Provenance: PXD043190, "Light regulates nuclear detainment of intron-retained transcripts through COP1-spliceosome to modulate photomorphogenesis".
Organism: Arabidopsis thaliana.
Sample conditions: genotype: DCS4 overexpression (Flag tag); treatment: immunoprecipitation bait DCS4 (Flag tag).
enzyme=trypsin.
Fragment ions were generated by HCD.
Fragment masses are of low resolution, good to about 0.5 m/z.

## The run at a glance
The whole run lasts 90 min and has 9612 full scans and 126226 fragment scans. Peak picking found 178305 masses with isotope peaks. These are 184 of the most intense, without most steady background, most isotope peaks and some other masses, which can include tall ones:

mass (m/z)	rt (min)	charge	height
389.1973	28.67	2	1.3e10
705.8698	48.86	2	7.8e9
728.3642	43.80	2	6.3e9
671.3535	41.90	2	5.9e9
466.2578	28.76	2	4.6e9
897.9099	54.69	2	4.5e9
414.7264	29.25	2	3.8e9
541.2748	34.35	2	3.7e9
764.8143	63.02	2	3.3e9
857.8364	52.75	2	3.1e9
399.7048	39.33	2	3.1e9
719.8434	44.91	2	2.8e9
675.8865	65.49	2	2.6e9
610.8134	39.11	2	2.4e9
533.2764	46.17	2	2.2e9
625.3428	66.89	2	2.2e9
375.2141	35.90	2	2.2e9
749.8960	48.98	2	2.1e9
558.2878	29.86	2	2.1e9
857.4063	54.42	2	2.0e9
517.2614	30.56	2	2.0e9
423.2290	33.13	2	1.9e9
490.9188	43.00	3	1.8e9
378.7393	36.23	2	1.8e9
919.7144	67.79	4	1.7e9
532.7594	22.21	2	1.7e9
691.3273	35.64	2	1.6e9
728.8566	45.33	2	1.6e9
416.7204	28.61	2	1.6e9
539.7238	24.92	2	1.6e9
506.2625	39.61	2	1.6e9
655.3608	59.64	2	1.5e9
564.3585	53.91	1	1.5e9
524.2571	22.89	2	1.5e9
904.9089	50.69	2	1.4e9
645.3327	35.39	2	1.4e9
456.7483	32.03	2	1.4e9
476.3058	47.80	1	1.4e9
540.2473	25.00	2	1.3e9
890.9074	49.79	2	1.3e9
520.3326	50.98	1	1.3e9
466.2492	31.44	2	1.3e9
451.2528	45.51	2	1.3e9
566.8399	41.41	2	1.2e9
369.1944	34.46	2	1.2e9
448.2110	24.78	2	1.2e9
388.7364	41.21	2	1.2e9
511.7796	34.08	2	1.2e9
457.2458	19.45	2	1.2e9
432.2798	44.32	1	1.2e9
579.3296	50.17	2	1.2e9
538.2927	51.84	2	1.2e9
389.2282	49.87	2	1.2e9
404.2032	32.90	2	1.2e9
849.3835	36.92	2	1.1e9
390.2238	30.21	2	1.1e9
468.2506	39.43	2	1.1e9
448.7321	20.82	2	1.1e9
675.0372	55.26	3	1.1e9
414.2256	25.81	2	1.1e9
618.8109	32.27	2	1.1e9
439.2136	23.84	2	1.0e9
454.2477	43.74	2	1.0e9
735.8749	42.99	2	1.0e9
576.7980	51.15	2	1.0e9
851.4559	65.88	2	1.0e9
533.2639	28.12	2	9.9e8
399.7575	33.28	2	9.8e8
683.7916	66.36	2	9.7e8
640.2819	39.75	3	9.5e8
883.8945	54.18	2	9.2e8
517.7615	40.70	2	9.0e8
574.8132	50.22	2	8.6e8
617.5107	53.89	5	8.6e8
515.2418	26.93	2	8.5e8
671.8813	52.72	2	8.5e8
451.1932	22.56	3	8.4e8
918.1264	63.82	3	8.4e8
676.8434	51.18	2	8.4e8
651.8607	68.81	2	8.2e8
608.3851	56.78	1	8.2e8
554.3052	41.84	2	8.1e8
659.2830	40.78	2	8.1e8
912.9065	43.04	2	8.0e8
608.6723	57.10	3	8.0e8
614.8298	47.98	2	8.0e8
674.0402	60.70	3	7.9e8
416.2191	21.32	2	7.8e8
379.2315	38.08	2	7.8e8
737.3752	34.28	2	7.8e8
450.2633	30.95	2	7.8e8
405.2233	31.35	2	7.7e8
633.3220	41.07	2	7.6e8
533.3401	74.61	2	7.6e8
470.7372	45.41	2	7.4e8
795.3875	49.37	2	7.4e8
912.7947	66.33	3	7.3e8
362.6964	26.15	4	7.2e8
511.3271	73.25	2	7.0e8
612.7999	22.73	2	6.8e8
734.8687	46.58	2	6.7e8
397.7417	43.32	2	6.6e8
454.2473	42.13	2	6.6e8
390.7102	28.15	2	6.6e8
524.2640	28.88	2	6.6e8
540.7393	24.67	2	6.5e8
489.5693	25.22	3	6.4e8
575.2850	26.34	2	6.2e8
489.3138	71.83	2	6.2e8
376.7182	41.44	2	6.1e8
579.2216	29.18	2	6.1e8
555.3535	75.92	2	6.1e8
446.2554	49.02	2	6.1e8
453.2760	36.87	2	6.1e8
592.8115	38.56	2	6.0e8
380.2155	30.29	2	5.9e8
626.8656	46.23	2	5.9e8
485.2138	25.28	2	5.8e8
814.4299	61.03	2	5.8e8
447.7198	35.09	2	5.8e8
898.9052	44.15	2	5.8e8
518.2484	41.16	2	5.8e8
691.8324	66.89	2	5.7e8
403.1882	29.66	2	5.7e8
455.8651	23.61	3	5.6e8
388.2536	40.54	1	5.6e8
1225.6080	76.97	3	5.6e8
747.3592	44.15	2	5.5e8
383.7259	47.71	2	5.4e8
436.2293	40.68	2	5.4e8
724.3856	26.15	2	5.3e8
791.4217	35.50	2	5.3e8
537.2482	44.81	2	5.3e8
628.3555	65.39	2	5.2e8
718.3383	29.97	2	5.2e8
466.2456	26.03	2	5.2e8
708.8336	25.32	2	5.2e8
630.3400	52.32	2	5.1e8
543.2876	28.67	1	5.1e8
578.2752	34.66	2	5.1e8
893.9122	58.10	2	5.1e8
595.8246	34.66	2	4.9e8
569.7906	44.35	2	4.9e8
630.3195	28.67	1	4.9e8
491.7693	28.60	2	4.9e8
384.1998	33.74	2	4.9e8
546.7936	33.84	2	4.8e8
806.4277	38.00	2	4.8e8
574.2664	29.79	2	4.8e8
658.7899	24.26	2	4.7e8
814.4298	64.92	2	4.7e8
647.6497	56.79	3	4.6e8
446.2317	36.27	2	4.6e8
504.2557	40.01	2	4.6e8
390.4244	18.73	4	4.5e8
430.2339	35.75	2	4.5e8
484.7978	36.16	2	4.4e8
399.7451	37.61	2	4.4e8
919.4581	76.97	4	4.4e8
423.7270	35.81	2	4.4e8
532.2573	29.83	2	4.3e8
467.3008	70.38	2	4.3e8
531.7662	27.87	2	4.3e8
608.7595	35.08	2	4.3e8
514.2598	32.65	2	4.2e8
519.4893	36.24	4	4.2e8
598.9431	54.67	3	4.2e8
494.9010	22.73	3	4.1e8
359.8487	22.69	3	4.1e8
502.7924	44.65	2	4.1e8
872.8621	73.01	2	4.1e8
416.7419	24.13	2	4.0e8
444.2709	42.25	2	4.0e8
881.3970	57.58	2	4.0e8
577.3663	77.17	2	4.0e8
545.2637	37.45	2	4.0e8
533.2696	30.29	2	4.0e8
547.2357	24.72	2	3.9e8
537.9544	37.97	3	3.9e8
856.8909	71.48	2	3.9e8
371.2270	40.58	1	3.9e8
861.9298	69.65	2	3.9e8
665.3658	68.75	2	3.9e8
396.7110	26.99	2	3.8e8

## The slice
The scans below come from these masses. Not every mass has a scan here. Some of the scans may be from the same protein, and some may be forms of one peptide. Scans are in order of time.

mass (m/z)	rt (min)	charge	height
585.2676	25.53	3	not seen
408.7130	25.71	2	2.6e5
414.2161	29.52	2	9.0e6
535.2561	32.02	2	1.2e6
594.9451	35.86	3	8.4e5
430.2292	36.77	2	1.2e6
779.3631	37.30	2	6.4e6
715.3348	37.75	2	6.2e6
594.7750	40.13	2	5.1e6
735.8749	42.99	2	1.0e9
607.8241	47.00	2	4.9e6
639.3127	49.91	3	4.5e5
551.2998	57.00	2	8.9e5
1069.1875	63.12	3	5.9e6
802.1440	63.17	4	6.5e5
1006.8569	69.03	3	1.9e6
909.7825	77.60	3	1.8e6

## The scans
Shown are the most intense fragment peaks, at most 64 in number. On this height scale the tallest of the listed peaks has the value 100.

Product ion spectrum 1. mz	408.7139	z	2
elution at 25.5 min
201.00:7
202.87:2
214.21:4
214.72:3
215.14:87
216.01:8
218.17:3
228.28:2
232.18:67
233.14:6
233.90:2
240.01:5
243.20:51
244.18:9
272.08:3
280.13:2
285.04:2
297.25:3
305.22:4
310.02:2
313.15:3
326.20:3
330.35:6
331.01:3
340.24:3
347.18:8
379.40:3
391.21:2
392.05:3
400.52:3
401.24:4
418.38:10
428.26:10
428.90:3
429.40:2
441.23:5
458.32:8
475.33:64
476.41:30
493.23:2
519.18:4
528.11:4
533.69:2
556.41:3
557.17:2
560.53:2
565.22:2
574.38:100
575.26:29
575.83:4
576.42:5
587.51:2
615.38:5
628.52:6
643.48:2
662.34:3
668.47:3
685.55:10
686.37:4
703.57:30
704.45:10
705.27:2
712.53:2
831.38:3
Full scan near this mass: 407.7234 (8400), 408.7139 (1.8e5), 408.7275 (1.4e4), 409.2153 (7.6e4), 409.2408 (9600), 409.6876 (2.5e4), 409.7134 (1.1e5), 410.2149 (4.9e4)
First choice: LEVGADGR (confident)
Protein: Probable pre-mRNA-splicing factor ATP-dependent RNA helicase DEAH4 (At1g27900, Q93Y16)
Peak annotations: y2 (232.18); y3 (347.18); y4 (418.38); y5 (475.33); y6 (574.38); y7 (703.57); b2 (243.20); y2-H2O (214.21); y4-NH3 (401.24); y5-NH3 (458.32); y6-H2O (556.41); a2 (215.14); y6 13C (575.26); y7 13C (704.45)

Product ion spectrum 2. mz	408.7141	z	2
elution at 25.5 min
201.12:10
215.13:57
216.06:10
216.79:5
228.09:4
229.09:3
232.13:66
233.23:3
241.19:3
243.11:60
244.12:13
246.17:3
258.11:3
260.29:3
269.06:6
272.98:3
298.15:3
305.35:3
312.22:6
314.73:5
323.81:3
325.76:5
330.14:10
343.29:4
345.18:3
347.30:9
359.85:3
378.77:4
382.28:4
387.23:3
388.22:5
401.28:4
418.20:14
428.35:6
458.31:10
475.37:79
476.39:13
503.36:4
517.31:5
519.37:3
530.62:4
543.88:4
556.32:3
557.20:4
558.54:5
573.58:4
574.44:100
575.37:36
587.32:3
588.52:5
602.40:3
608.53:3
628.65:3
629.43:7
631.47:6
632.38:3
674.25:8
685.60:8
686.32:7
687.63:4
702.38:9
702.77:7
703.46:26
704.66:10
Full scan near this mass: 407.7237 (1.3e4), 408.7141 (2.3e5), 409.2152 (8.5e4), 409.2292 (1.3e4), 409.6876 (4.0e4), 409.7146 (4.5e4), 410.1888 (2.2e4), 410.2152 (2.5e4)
The same precursor as scan 1 and at about the same time. Shared peaks include scan 1's b2, y2, y3, y4, y5, y6 and y7.
First choice: LEVGADGR (confident)
Protein: Probable pre-mRNA-splicing factor ATP-dependent RNA helicase DEAH4 (At1g27900, Q93Y16)
Peak annotations: y2 (232.13); y3 (347.30); y4 (418.20); y5 (475.37); y6 (574.44); y7 (703.46); b2 (243.11); y4-NH3 (401.28); y5-NH3 (458.31); a2 (215.13); y5 13C (476.39); y6 13C (575.37); y7 13C (704.66)

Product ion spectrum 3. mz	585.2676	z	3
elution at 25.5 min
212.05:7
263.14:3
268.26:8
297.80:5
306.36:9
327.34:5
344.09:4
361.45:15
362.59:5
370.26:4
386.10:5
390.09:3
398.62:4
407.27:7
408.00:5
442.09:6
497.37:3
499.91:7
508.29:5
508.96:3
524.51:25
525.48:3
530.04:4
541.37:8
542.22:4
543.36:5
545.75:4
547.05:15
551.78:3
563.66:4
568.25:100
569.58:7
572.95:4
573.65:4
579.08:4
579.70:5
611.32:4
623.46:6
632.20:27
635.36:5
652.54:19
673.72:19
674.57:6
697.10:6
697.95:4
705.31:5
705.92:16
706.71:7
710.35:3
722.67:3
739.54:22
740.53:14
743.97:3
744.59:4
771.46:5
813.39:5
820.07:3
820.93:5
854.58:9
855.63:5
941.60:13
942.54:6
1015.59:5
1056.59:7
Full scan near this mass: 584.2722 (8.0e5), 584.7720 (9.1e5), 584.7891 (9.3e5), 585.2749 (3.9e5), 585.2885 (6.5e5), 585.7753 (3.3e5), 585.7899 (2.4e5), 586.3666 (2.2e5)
First choice: KRPNDSDSDSQYWR (confident)
Protein: Zinc finger CCCH domain-containing protein 64 (At5g56900, Q84WU9)
Peak annotations: y2 (361.45); y3 (524.51); y4 (652.54); y5 (739.54); y6 (854.58); y7 (941.60); y8 (1056.59); b5^2 (306.36); b9 (1015.59); b2-NH3 (268.26); y2 13C (362.59); y3 13C (525.48); y5 13C (740.53); y6 13C (855.63); y7 13C (942.54)

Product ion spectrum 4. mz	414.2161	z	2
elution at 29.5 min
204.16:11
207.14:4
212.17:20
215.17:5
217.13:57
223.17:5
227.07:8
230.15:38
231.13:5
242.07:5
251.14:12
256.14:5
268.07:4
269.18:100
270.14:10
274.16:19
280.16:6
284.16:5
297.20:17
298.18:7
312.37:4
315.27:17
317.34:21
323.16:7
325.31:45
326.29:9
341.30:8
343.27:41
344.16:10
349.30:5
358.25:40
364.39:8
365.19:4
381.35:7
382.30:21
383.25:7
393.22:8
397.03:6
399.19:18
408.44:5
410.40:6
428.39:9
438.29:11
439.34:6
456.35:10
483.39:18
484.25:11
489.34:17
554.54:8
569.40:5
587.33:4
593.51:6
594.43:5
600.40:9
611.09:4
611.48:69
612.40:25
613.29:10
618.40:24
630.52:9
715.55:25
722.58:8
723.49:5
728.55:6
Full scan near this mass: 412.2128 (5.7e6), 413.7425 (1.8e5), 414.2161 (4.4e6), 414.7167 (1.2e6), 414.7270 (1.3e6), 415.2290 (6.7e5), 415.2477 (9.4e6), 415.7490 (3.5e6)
First choice: SEGATILH (confident)
Protein: Aminoaldehyde dehydrogenase ALDH10A8, chloroplastic (ALDH10A8, Q9S795)
Peak annotations: y2 (269.18); y3 (382.30); y4 (483.39); y6 (611.48); b2 (217.13); b3 (274.16); y2-H2O (251.14); b3-H2O (256.14); y3 13C (383.25); y6 13C (612.40)

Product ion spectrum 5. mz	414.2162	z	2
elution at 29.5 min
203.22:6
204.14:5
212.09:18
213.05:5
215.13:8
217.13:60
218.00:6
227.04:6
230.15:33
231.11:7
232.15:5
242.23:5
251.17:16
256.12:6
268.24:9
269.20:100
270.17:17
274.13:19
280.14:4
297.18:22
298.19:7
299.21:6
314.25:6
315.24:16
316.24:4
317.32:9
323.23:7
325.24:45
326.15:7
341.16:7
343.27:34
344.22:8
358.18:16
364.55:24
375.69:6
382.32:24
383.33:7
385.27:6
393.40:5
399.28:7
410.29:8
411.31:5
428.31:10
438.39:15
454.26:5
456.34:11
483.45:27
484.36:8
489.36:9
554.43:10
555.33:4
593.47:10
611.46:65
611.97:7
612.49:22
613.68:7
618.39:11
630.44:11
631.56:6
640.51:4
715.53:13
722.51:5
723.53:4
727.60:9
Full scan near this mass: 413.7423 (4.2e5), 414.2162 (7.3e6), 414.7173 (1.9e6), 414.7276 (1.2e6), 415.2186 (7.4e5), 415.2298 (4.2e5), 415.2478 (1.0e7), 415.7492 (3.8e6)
Same precursor as scan 4 and at about the same time. Shared peaks include scan 4's b2, b3, y2, y3, y4 and y6.
First choice: SEGATILH (confident)
Protein: Aminoaldehyde dehydrogenase ALDH10A8, chloroplastic (ALDH10A8, Q9S795)
Peak annotations: y2 (269.20); y3 (382.32); y4 (483.45); y4^2 (242.23); y5 (554.43); y6 (611.46); b2 (217.13); b3 (274.13); y2-H2O (251.17); y7-H2O (722.51); b3-H2O (256.12); b5-H2O (428.31); y3 13C (383.33); y4 13C (484.36); y5 13C (555.33)

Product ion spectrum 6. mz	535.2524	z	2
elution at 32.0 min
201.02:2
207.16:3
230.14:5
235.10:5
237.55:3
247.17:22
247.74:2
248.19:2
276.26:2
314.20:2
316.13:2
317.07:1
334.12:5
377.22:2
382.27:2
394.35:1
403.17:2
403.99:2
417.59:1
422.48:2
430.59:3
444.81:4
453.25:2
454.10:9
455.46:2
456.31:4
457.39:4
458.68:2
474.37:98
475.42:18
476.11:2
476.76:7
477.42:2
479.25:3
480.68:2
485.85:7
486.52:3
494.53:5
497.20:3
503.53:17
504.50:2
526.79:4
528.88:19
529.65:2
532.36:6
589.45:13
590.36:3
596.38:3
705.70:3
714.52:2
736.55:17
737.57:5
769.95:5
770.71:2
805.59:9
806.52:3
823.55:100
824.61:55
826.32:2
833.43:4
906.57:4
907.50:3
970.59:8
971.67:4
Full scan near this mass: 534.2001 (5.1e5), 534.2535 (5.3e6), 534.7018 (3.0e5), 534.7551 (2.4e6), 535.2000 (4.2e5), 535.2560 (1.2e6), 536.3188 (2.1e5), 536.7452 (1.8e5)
First choice: VM(ox)SFDPTTR (confident)
Protein: Protein STRICTOSIDINE SYNTHASE-LIKE 4 (SSL4, Q9SD07)
Peak annotations: y2 (276.26); y4 (474.37); y5 (589.45); y6 (736.55); y7 (823.55); y8 (970.59); y8^2 (485.85); b2 (247.17); b5 (596.38); y4-H2O (456.31); y4-NH3 (457.39); y7-H2O (805.59); y4 13C (475.42); y5 13C (590.36); y6 13C (737.57); y7 13C (824.61); y8 13C (971.67)

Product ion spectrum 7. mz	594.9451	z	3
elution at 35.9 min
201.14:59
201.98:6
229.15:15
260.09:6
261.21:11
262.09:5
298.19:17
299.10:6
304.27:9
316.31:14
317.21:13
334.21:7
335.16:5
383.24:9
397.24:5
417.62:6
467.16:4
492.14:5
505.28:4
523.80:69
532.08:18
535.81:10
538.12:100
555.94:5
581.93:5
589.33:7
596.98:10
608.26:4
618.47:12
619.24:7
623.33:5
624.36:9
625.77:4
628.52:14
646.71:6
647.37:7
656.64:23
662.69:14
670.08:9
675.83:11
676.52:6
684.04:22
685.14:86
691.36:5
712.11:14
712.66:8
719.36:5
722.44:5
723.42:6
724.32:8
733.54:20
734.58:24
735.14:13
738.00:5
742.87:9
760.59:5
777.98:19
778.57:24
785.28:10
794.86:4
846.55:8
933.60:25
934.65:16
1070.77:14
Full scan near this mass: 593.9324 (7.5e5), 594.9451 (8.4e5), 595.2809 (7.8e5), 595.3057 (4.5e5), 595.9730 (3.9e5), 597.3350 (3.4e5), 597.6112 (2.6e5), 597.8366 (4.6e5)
First choice: DLSVGGPSHSLDAENER (confident)
Protein: Uncharacterized protein (AN1_LOCUS1855, A0A654EBN1)
Peak annotations: y2 (304.27); y5 (618.47); y6 (733.54); y7 (846.55); y8 (933.60); y9 (1070.77); y9^2 (535.81); y12^2 (656.64); y13^2 (685.14); y14^2 (734.58); y15^2 (777.98); b2 (229.15); b3 (316.31); b3-H2O (298.19); a2 (201.14); prec-H2O^3 (589.33); y8 13C (934.65)

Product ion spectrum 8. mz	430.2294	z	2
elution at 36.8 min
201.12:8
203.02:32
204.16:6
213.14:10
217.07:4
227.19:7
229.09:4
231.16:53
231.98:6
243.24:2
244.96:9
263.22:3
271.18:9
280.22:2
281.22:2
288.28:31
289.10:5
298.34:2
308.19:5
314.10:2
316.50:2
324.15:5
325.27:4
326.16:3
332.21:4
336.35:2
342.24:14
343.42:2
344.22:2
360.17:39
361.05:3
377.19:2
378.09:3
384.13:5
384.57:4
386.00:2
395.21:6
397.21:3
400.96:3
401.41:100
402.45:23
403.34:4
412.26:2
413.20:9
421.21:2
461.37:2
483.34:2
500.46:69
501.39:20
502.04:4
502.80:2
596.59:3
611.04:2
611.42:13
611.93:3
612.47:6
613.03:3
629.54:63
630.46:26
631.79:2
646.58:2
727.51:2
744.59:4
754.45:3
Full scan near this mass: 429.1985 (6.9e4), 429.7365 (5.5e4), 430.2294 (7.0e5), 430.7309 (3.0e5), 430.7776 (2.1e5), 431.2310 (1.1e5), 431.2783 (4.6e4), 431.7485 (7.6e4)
First choice: DDEVLIR (confident)
Protein: Enoyl reductase (ER) domain-containing protein (At4g21580, A0A178V300)
Peak annotations: y2 (288.28); y3 (401.41); y4 (500.46); y5 (629.54); y6 (744.59); b2 (231.16); b3 (360.17); y2-NH3 (271.18); y5-H2O (611.42); y6-NH3 (727.51); b2-H2O (213.14); b3-H2O (342.24); a2 (203.02); a3 (332.21); b3 13C (361.05); y3 13C (402.45); y4 13C (501.39); y5 13C (630.46)

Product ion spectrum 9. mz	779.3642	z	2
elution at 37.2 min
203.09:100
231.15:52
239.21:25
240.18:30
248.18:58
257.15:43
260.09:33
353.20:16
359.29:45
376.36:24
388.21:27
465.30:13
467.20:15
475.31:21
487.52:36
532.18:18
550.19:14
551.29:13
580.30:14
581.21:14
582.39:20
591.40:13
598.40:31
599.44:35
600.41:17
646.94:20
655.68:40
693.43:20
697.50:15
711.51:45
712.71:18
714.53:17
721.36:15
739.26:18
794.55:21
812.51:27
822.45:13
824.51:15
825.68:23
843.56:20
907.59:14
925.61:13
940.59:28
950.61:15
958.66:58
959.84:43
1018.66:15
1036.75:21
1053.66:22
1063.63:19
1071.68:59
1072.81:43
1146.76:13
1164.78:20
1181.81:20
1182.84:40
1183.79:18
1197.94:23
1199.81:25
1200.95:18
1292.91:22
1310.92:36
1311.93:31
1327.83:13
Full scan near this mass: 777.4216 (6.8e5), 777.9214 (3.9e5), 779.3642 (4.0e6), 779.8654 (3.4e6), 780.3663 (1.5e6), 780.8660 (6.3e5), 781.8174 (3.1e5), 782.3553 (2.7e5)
First choice: VMQQIDEDHTLTQ (confident)
Protein: Coatomer subunit epsilon-1 (At1g30630, Q9SA78) (or a close relative)
Peak annotations: y2 (248.18); y5 (599.44); y6 (714.53); y7 (843.56); y8 (958.66); y9 (1071.68); y10 (1199.81); y11 (1327.83); b2 (231.15); b3 (359.29); b4 (487.52); b11 (1310.92); y8-H2O (940.59); y9-H2O (1053.66); y10-H2O (1181.81); b11-H2O (1292.91); a2 (203.09); b5-H2O or y5-NH3 (582.39); b6-H2O or y6-NH3 (697.50); y8 13C (959.84); y9 13C (1072.81); y10 13C (1200.95); b11 13C (1311.93)

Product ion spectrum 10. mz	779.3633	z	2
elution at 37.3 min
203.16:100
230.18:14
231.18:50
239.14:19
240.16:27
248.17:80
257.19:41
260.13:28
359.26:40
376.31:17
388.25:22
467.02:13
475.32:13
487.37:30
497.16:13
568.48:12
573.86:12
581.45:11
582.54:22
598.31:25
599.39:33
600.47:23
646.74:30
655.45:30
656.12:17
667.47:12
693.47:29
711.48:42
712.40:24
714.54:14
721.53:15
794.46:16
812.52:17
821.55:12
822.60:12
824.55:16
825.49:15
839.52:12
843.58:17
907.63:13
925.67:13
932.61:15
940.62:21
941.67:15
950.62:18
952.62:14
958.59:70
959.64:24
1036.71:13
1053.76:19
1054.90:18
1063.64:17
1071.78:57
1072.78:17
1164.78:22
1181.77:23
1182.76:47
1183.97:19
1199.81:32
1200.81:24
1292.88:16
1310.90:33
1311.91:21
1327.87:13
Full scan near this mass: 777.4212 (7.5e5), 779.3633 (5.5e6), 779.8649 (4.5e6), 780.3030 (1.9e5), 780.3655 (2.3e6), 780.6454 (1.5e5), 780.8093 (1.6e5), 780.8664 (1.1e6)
Same precursor as scan 9 and at about the same time. The peaks in common include that scan's y2, y5, y6, y7, y8, y9, y10 and y11.
First choice: VMQQIDEDHTLTQ (confident)
Protein: Coatomer subunit epsilon-1 (At1g30630, Q9SA78) (or a close relative)
Peak annotations: y2 (248.17); y5 (599.39); y6 (714.54); y7 (843.58); y8 (958.59); y9 (1071.78); y10 (1199.81); y11 (1327.87); b2 (231.18); b3 (359.26); b4 (487.37); b11 (1310.90); y2-H2O (230.18); y5-H2O (581.45); y8-H2O (940.62); y10-H2O (1181.77); b5-H2O (582.54); b11-H2O (1292.88); a2 (203.16); y8-H2O 13C (941.67); y9 13C (1072.78); y10 13C (1200.81); b11 13C (1311.91)

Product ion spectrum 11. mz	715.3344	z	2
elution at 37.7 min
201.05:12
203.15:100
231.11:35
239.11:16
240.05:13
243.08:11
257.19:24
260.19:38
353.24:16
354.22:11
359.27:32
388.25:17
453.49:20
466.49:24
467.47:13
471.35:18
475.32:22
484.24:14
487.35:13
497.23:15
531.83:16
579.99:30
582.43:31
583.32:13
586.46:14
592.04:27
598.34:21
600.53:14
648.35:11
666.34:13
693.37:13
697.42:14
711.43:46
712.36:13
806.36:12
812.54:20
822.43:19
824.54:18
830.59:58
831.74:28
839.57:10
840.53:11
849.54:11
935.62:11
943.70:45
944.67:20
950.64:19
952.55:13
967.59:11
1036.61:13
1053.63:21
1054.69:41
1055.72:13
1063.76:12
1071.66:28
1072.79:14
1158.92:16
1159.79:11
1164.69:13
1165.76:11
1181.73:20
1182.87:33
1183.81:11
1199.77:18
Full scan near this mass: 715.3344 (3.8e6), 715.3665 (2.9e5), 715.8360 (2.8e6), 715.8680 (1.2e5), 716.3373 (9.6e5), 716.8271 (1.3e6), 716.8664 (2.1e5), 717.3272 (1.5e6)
Against scan 10, this peptide measures about 128.06 Da lighter. The peaks in common include scan 10's b2, b3 and b4. Shifted by that mass: that scan's y5 to 471.35 (y4 here), y6 to 586.46 (y5 here), y8 to 830.59 (y7 here), y9 to 943.70 (y8 here), y10 to 1071.66 (y9 here).
First choice: VMQQIDEDHTLT (confident)
Protein: Coatomer subunit epsilon-1 (At1g30630, Q9SA78) (or a close relative)
Peak annotations: y4 (471.35); y5 (586.46); y7 (830.59); y8 (943.70); y9 (1071.66); y10 (1199.77); b2 (231.11); b3 (359.27); b4 (487.35); b5 (600.53); y9-H2O (1053.63); y10-H2O (1181.73); b5-H2O (582.43); a2 (203.15); b6-H2O or y6-H2O (697.42); y7 13C (831.74); y8 13C (944.67); y9 13C (1072.79)

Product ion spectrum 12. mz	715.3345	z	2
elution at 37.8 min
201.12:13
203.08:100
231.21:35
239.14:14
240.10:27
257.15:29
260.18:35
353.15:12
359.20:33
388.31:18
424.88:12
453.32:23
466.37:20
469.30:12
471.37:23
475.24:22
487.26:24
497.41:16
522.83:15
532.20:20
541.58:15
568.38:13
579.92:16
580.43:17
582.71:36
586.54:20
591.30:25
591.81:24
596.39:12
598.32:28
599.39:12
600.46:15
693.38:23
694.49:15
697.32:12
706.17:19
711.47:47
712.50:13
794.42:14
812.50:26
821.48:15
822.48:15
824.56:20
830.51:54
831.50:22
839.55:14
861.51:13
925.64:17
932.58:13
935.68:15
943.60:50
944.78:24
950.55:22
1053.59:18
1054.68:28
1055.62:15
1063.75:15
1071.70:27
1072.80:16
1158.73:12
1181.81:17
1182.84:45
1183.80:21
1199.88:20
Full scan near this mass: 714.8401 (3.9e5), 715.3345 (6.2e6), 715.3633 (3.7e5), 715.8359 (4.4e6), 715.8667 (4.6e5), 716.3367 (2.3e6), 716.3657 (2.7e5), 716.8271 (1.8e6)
The same precursor as scan 11 and at about the same time. The peaks in common include scan 11's b3, b4, b5, y4, y5, y7, y8 and y9.
First choice: VMQQIDEDHTLT (confident)
Protein: Coatomer subunit epsilon-1 (At1g30630, Q9SA78) (or a close relative)
Peak annotations: y4 (471.37); y5 (586.54); y7 (830.51); y8 (943.60); y9 (1071.70); b2 (231.21); b3 (359.20); b4 (487.26); b5 (600.46); y4-H2O (453.32); y5-H2O (568.38); y9-H2O (1053.59); b4-H2O (469.30); a2 (203.08); b6-H2O or y6-H2O (697.32); y7 13C (831.50); y8 13C (944.78); y9 13C (1072.80)

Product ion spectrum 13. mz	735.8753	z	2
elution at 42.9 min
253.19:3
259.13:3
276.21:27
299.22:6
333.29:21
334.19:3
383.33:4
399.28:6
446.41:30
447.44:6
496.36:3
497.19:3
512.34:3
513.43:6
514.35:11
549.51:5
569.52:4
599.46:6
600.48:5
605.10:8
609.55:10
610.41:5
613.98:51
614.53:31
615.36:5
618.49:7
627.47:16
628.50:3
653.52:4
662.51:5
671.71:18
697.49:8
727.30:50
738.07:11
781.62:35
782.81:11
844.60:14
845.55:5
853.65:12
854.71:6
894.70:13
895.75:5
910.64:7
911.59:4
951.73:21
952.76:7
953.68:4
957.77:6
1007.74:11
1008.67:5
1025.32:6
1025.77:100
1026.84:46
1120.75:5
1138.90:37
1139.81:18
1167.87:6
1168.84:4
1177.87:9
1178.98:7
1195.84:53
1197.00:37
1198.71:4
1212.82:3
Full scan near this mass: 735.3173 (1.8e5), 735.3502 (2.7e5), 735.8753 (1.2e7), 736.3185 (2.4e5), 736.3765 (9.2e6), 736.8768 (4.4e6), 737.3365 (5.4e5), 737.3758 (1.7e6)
First choice: none found

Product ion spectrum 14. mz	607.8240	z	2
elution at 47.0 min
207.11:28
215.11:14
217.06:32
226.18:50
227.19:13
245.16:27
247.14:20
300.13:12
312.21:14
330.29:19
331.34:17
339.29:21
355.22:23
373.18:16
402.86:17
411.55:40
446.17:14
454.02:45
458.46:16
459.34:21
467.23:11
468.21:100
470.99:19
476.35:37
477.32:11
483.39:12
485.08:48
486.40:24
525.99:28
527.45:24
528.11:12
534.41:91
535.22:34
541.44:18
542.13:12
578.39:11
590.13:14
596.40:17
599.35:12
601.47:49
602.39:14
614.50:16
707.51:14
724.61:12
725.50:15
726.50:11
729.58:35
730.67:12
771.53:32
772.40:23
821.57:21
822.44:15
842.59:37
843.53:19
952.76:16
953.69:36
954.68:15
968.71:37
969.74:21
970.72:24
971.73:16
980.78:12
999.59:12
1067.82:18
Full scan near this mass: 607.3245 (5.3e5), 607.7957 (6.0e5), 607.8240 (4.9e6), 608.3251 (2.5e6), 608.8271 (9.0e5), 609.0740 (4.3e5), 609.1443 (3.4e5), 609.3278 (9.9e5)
First choice: FPQLKPQEID (confident)
Protein: Profilin-1 (PRF1, Q42449)
Peak annotations: y5 (601.47); y6 (729.58); y7 (842.59); y8 (970.72); y9 (1067.82); y9^2 (534.41); b2 (245.16); b4 (486.40); b5 (614.50); b8 (968.71); b8^2 (485.08); y8-NH3 (953.69); b7-H2O (821.57); a4 (458.46); y5 13C (602.39); y6 13C (730.67); y7 13C (843.53); y8-NH3 13C (954.68); b8 13C (969.74); y8 13C (971.73)

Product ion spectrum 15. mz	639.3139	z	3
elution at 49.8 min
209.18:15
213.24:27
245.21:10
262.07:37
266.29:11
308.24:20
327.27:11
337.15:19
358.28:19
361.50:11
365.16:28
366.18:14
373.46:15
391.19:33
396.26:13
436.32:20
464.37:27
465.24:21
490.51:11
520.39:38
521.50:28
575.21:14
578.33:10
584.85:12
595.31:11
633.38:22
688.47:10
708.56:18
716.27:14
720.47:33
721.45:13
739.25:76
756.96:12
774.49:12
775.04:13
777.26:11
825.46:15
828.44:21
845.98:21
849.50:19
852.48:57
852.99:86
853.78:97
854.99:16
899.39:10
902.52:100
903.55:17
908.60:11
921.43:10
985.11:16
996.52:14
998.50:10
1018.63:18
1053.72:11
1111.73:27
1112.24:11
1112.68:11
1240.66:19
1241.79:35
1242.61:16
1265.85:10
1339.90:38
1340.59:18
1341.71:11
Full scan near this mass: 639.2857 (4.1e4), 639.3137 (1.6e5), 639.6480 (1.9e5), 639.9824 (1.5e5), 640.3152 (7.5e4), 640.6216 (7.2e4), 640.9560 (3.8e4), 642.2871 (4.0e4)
First choice: IVGVAHVEDFESIEEDK (confident)
Protein: Methylthioribose kinase (MTK, Q9C6D2)
Peak annotations: y2 (262.07); y3 (391.19); y4 (520.39); y5 (633.38); y6 (720.47); y7 (849.50); y8 (996.52); y9 (1111.73); y10 (1240.66); y11 (1339.90); y12^2 (739.25); y13^2 (774.49); y15^2 (852.48); b2 (213.24); y2-NH3 (245.21); y6 13C (721.45)

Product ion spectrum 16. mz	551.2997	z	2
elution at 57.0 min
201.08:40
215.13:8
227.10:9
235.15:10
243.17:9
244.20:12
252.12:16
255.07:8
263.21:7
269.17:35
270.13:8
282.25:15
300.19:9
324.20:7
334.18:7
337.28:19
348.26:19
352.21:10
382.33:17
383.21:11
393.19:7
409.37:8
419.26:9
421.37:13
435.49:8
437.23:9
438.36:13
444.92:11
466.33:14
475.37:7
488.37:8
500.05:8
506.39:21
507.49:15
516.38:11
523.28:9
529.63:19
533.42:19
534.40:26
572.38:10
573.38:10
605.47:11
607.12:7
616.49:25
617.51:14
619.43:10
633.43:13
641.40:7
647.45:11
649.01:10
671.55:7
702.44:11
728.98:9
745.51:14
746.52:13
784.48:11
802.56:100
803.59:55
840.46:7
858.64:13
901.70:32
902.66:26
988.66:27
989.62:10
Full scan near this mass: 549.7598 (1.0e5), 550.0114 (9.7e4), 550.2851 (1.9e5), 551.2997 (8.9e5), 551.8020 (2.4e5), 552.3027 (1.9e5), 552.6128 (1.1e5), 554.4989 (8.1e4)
First choice: LSVGESFLIH (confident)
Protein: Enoyl reductase (ER) domain-containing protein (At4g21580, A0A178V300)
Peak annotations: y2 (269.17); y3 (382.33); y5 (616.49); y6 (745.51); y7 (802.56); y8 (901.70); y9 (988.66); b2 (201.08); b6 (573.38); y7-H2O (784.48); b3-H2O (282.25); b7-H2O (702.44); y7 13C (803.59); y9 13C (989.62)

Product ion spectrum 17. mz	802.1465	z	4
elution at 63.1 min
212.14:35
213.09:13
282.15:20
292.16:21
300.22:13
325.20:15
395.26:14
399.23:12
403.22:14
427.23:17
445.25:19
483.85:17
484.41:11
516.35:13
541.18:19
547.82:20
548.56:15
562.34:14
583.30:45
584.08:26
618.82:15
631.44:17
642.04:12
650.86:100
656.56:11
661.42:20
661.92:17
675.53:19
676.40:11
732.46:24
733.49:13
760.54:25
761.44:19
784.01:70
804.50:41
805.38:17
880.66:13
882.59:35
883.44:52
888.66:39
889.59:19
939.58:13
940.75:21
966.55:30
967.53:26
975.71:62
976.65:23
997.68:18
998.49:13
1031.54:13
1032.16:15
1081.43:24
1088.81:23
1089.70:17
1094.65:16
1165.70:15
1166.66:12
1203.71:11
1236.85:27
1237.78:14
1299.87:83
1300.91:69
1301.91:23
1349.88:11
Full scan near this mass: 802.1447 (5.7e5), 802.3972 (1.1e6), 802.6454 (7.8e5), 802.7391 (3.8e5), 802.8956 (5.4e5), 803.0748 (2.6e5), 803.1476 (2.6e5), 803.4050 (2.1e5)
First choice: NHFYLGAYQAAINNSEIPNLSQEDIVER (confident)
Protein: Coatomer subunit epsilon-1 (At1g30630, Q9SA78)
Peak annotations: y3 (403.22); y4 (516.35); y5 (631.44); y6 (760.54); y7 (888.66); y8 (975.71); y9 (1088.81); y11 (1299.87); y27^3 (1031.54); b3 (399.23); b4 (562.34); b5 (675.53); b6 (732.46); b8 (966.55); b8^2 (483.85); b9 (1094.65); b10 (1165.70); b10^2 (583.30); b11 (1236.85); b12 (1349.88); b5 13C (676.40); b6 13C (733.49); y7 13C (889.59); y8 13C (976.65); y9 13C (1089.70); b10 13C (1166.66); y11 13C (1300.91)

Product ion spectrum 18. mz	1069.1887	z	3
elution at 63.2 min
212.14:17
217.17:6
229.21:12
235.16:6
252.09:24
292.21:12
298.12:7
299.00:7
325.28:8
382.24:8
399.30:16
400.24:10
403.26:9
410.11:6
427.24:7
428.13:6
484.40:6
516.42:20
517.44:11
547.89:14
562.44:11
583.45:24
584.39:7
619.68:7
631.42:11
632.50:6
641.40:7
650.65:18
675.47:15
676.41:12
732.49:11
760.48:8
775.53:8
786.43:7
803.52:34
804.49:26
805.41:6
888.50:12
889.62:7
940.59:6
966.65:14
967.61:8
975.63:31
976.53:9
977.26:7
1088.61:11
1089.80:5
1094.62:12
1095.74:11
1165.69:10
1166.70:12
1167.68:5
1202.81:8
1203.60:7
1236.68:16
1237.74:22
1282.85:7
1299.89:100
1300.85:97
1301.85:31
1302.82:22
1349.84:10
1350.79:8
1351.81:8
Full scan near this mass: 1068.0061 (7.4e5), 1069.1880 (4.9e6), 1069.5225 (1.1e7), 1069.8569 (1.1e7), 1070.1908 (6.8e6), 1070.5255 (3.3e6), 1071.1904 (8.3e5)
Same neutral mass as scan 17, at another charge and at about the same time. The peaks in common include scan 17's y3, y4, y5, y6, y7, y8, y9 and y11.
First choice: NHFYLGAYQAAINNSEIPNLSQEDIVER (confident)
Protein: Coatomer subunit epsilon-1 (At1g30630, Q9SA78)
Peak annotations: y3 (403.26); y4 (516.42); y5 (631.42); y6 (760.48); y7 (888.50); y8 (975.63); y9 (1088.61); y10 (1202.81); y11 (1299.89); y11^2 (650.65); y22^2 (1237.74); b2 (252.09); b3 (399.30); b4 (562.44); b5 (675.47); b6 (732.49); b7 (803.52); b8 (966.65); b9 (1094.62); b9^2 (547.89); b10 (1165.69); b10^2 (583.45); b11 (1236.68); b12 (1349.84); b2-NH3 (235.16); b3-NH3 (382.24); b7-NH3 (786.43); a7 (775.53); y5 13C (632.50); y7 13C (889.62); b8 13C (967.61); y8 13C (976.53); y9 13C (1089.80); b9 13C (1095.74); y11 13C (1300.85); b12 13C (1350.79)

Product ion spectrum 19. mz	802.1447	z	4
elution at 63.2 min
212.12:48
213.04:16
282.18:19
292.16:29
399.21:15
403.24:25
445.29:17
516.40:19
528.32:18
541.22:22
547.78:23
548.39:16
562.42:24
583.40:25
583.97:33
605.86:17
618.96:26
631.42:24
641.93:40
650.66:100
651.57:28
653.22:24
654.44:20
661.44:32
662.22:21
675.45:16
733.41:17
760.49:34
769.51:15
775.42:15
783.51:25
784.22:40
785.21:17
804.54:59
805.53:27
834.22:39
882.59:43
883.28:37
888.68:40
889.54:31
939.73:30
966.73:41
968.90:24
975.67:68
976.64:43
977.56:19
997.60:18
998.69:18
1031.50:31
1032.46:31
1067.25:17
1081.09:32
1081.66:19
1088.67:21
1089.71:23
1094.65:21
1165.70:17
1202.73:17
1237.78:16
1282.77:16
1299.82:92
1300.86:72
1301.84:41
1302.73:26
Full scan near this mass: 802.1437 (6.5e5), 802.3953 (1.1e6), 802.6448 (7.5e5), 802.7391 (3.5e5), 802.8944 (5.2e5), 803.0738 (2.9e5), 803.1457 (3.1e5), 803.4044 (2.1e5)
The same neutral mass as scan 18, at another charge and at about the same time. The peaks in common include that scan's y6, y7, y8, y9, y10, y11, y11^2 and y22^2.
First choice: NHFYLGAYQAAINNSEIPNLSQEDIVER (confident)
Protein: Coatomer subunit epsilon-1 (At1g30630, Q9SA78)
Peak annotations: y3 (403.24); y4 (516.40); y5 (631.42); y6 (760.49); y7 (888.68); y8 (975.67); y9 (1088.67); y10 (1202.73); y11 (1299.82); y11^2 (650.66); y22^2 (1237.78); y27^3 (1031.50); b3 (399.21); b4 (562.42); b5 (675.45); b8 (966.73); b9 (1094.65); b10 (1165.70); b10^2 (583.40); b11^2 (618.96); y11-NH3 (1282.77); y8 13C (976.64); y11 13C (1300.86)

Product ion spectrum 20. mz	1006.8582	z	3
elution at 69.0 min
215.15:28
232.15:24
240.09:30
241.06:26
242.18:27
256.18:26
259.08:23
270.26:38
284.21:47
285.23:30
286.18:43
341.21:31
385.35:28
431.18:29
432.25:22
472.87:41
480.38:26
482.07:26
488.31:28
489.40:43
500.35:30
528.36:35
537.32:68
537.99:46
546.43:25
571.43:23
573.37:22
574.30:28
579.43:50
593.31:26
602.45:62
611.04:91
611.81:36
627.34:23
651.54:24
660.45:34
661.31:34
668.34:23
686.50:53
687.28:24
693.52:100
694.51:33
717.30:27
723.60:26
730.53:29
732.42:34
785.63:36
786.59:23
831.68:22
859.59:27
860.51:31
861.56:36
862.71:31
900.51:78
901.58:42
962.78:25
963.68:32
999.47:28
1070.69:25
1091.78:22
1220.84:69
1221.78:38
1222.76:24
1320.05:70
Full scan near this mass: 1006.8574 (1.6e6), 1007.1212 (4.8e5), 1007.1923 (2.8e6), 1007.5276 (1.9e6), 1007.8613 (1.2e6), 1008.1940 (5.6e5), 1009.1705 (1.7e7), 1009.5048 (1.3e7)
First choice: RIPIVNPATEEVIGDIPAATTEDVDVAVN (probable)
Protein: Aminoaldehyde dehydrogenase ALDH10A8, chloroplastic (ALDH10A8, Q9S795)
Peak annotations: y2 (232.15); y8 (860.51); b2 (270.26); b4 (480.38); b5 (579.43); b6 (693.52); b8 (861.56); b9 (962.78); b9^2 (482.07); b10 (1091.78); b10^2 (546.43); b11^2 (611.04); b12^2 (660.45); b13^2 (717.30); b16^2 (859.59); y2-NH3 (215.15); y4-NH3 (385.35); y5-NH3 (500.35); a2 (242.18); b6 13C (694.51)

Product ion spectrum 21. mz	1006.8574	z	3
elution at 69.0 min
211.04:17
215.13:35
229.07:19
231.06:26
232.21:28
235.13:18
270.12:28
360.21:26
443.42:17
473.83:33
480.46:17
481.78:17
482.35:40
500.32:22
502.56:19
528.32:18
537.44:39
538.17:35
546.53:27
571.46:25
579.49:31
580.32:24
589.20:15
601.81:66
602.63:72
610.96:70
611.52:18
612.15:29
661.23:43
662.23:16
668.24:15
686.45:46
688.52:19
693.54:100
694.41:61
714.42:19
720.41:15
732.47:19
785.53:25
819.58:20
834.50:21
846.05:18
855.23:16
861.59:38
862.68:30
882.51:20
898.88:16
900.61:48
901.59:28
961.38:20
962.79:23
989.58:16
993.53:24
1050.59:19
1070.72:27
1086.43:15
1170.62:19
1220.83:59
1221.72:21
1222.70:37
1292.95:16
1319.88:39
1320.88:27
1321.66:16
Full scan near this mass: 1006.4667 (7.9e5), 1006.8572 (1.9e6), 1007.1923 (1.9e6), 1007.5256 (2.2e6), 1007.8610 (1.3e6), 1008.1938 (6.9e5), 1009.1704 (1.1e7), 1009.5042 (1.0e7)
Same precursor as scan 20 and at about the same time. Shared peaks include scan 20's b5, b6, b8, b9, b9^2, b10^2, b11^2 and y2.
First choice: RIPIVNPATEEVIGDIPAATTEDVDVAVN (probable)
Protein: Aminoaldehyde dehydrogenase ALDH10A8, chloroplastic (ALDH10A8, Q9S795)
Peak annotations: y2 (232.21); y9 (961.38); b4 (480.46); b5 (579.49); b6 (693.54); b8 (861.59); b9 (962.79); b9^2 (481.78); b10^2 (546.53); b11 (1220.83); b11^2 (610.96); b12 (1319.88); y5-NH3 (500.32); y7-NH3 (714.42); b11 13C (1221.72); b12 13C (1320.88)

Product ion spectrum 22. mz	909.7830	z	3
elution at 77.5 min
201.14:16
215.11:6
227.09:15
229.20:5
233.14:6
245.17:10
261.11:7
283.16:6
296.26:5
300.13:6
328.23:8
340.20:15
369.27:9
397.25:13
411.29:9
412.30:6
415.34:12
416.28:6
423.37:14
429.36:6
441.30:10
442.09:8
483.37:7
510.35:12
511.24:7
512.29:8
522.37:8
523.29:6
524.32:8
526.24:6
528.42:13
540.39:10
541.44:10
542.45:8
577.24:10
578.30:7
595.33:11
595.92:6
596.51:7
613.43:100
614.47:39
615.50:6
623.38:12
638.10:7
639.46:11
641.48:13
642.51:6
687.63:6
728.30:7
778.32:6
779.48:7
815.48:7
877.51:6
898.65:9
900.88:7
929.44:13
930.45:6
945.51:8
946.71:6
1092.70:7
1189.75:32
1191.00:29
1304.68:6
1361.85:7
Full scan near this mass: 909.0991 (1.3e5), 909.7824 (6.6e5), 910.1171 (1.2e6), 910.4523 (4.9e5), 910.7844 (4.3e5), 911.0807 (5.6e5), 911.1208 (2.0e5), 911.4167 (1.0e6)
First choice: SLVDLLPEITVVSGDPYNSDPRDPE (confident)
Protein: Magnesium-chelatase subunit ChlI-2, chloroplastic (CHLI2, Q5XF33)
Peak annotations: y2 (245.17); y5 (613.43); y6 (728.30); y7 (815.48); y8 (929.44); y9 (1092.70); y10 (1189.75); y11 (1304.68); b2 (201.14); b4 (415.34); b5 (528.42); b6 (641.48); b10^2 (541.44); b4-H2O (397.25); b5-H2O (510.35); b6-H2O (623.38); y10^2 or y5-H2O (595.33); y5 13C (614.47); b6 13C (642.51); y8 13C (930.45)

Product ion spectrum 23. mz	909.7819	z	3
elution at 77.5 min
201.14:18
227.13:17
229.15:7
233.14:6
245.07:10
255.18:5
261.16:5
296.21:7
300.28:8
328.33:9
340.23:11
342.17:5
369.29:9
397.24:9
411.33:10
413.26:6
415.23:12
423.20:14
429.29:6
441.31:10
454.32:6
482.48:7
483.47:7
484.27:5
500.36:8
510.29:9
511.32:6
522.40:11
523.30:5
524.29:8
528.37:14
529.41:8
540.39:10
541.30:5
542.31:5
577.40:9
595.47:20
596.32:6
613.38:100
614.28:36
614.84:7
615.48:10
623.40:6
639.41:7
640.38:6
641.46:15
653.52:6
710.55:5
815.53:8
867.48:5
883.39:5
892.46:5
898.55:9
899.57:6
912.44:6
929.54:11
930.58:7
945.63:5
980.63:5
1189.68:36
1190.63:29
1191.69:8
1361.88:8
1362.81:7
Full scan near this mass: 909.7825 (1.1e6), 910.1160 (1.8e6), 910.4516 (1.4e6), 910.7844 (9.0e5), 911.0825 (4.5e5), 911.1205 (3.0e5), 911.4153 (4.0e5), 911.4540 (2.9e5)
The same precursor as scan 22 and at about the same time. Recurring here: scan 22's b2, b4, b5, b6, y2, y5, y8 and y10.
First choice: SLVDLLPEITVVSGDPYNSDPRDPE (confident)
Protein: Magnesium-chelatase subunit ChlI-2, chloroplastic (CHLI2, Q5XF33)
Peak annotations: y2 (245.07); y5 (613.38); y8 (929.54); y10 (1189.68); y10^2 (595.47); b2 (201.14); b3 (300.28); b4 (415.23); b5 (528.37); b6 (641.46); b8 (867.48); b9 (980.63); y2-H2O (227.13); y3-H2O (342.17); y8-NH3 (912.44); b4-H2O (397.24); b5-H2O (510.29); b6-H2O (623.40); a5 (500.36); y5 13C (614.28); y8 13C (930.58); y10 13C (1190.63)

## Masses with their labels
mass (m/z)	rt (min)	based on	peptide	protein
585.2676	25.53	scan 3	KRPNDSDSDSQYWR	At5g56900
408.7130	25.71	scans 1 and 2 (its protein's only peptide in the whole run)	LEVGADGR	At1g27900 (rests on one peptide)
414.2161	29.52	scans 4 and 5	SEGATILH	ALDH10A8
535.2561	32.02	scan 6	VM(ox)SFDPTTR	SSL4
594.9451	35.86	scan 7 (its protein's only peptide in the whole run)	DLSVGGPSHSLDAENER	Uncharacterized protein (A0A654EBN1) (rests on one peptide)
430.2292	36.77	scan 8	DDEVLIR	Enoyl reductase (ER) domain-containing protein (A0A178V300)
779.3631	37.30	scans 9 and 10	VMQQIDEDHTLTQ	At1g30630 (or a close relative)
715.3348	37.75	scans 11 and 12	VMQQIDEDHTLT	At1g30630 (or a close relative)
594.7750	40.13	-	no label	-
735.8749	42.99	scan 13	no label	-
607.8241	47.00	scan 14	FPQLKPQEID	PRF1
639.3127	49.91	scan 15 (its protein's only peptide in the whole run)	IVGVAHVEDFESIEEDK	MTK (rests on one peptide)
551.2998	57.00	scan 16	LSVGESFLIH	Enoyl reductase (ER) domain-containing protein (A0A178V300)
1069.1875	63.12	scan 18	NHFYLGAYQAAINNSEIPNLSQEDIVER	At1g30630
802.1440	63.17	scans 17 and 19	NHFYLGAYQAAINNSEIPNLSQEDIVER	At1g30630
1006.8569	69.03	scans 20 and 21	RIPIVNPATEEVIGDIPAATTEDVDVAVN	ALDH10A8
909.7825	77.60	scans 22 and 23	SLVDLLPEITVVSGDPYNSDPRDPE	CHLI2

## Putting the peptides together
- Scans 4, 5, 20 and 21: 2 peptides of Aminoaldehyde dehydrogenase ALDH10A8, chloroplastic (ALDH10A8, Q9S795). These scans cover residues 24-52 and 354-361 of its 501 residues.
- Scans 8 and 16: 2 peptides of Enoyl reductase (ER) domain-containing protein (At4g21580, A0A178V300). These scans cover residues 27-33 and 137-146 of its 325 residues.
- Scans 9, 10, 11, 12, 17, 18 and 19: 3 peptides of Coatomer subunit epsilon-1 (At1g30630, Q9SA78). These scans cover residues 15-42 and 161-173 of its 292 residues. 2 of the peptides could also come from a close relative.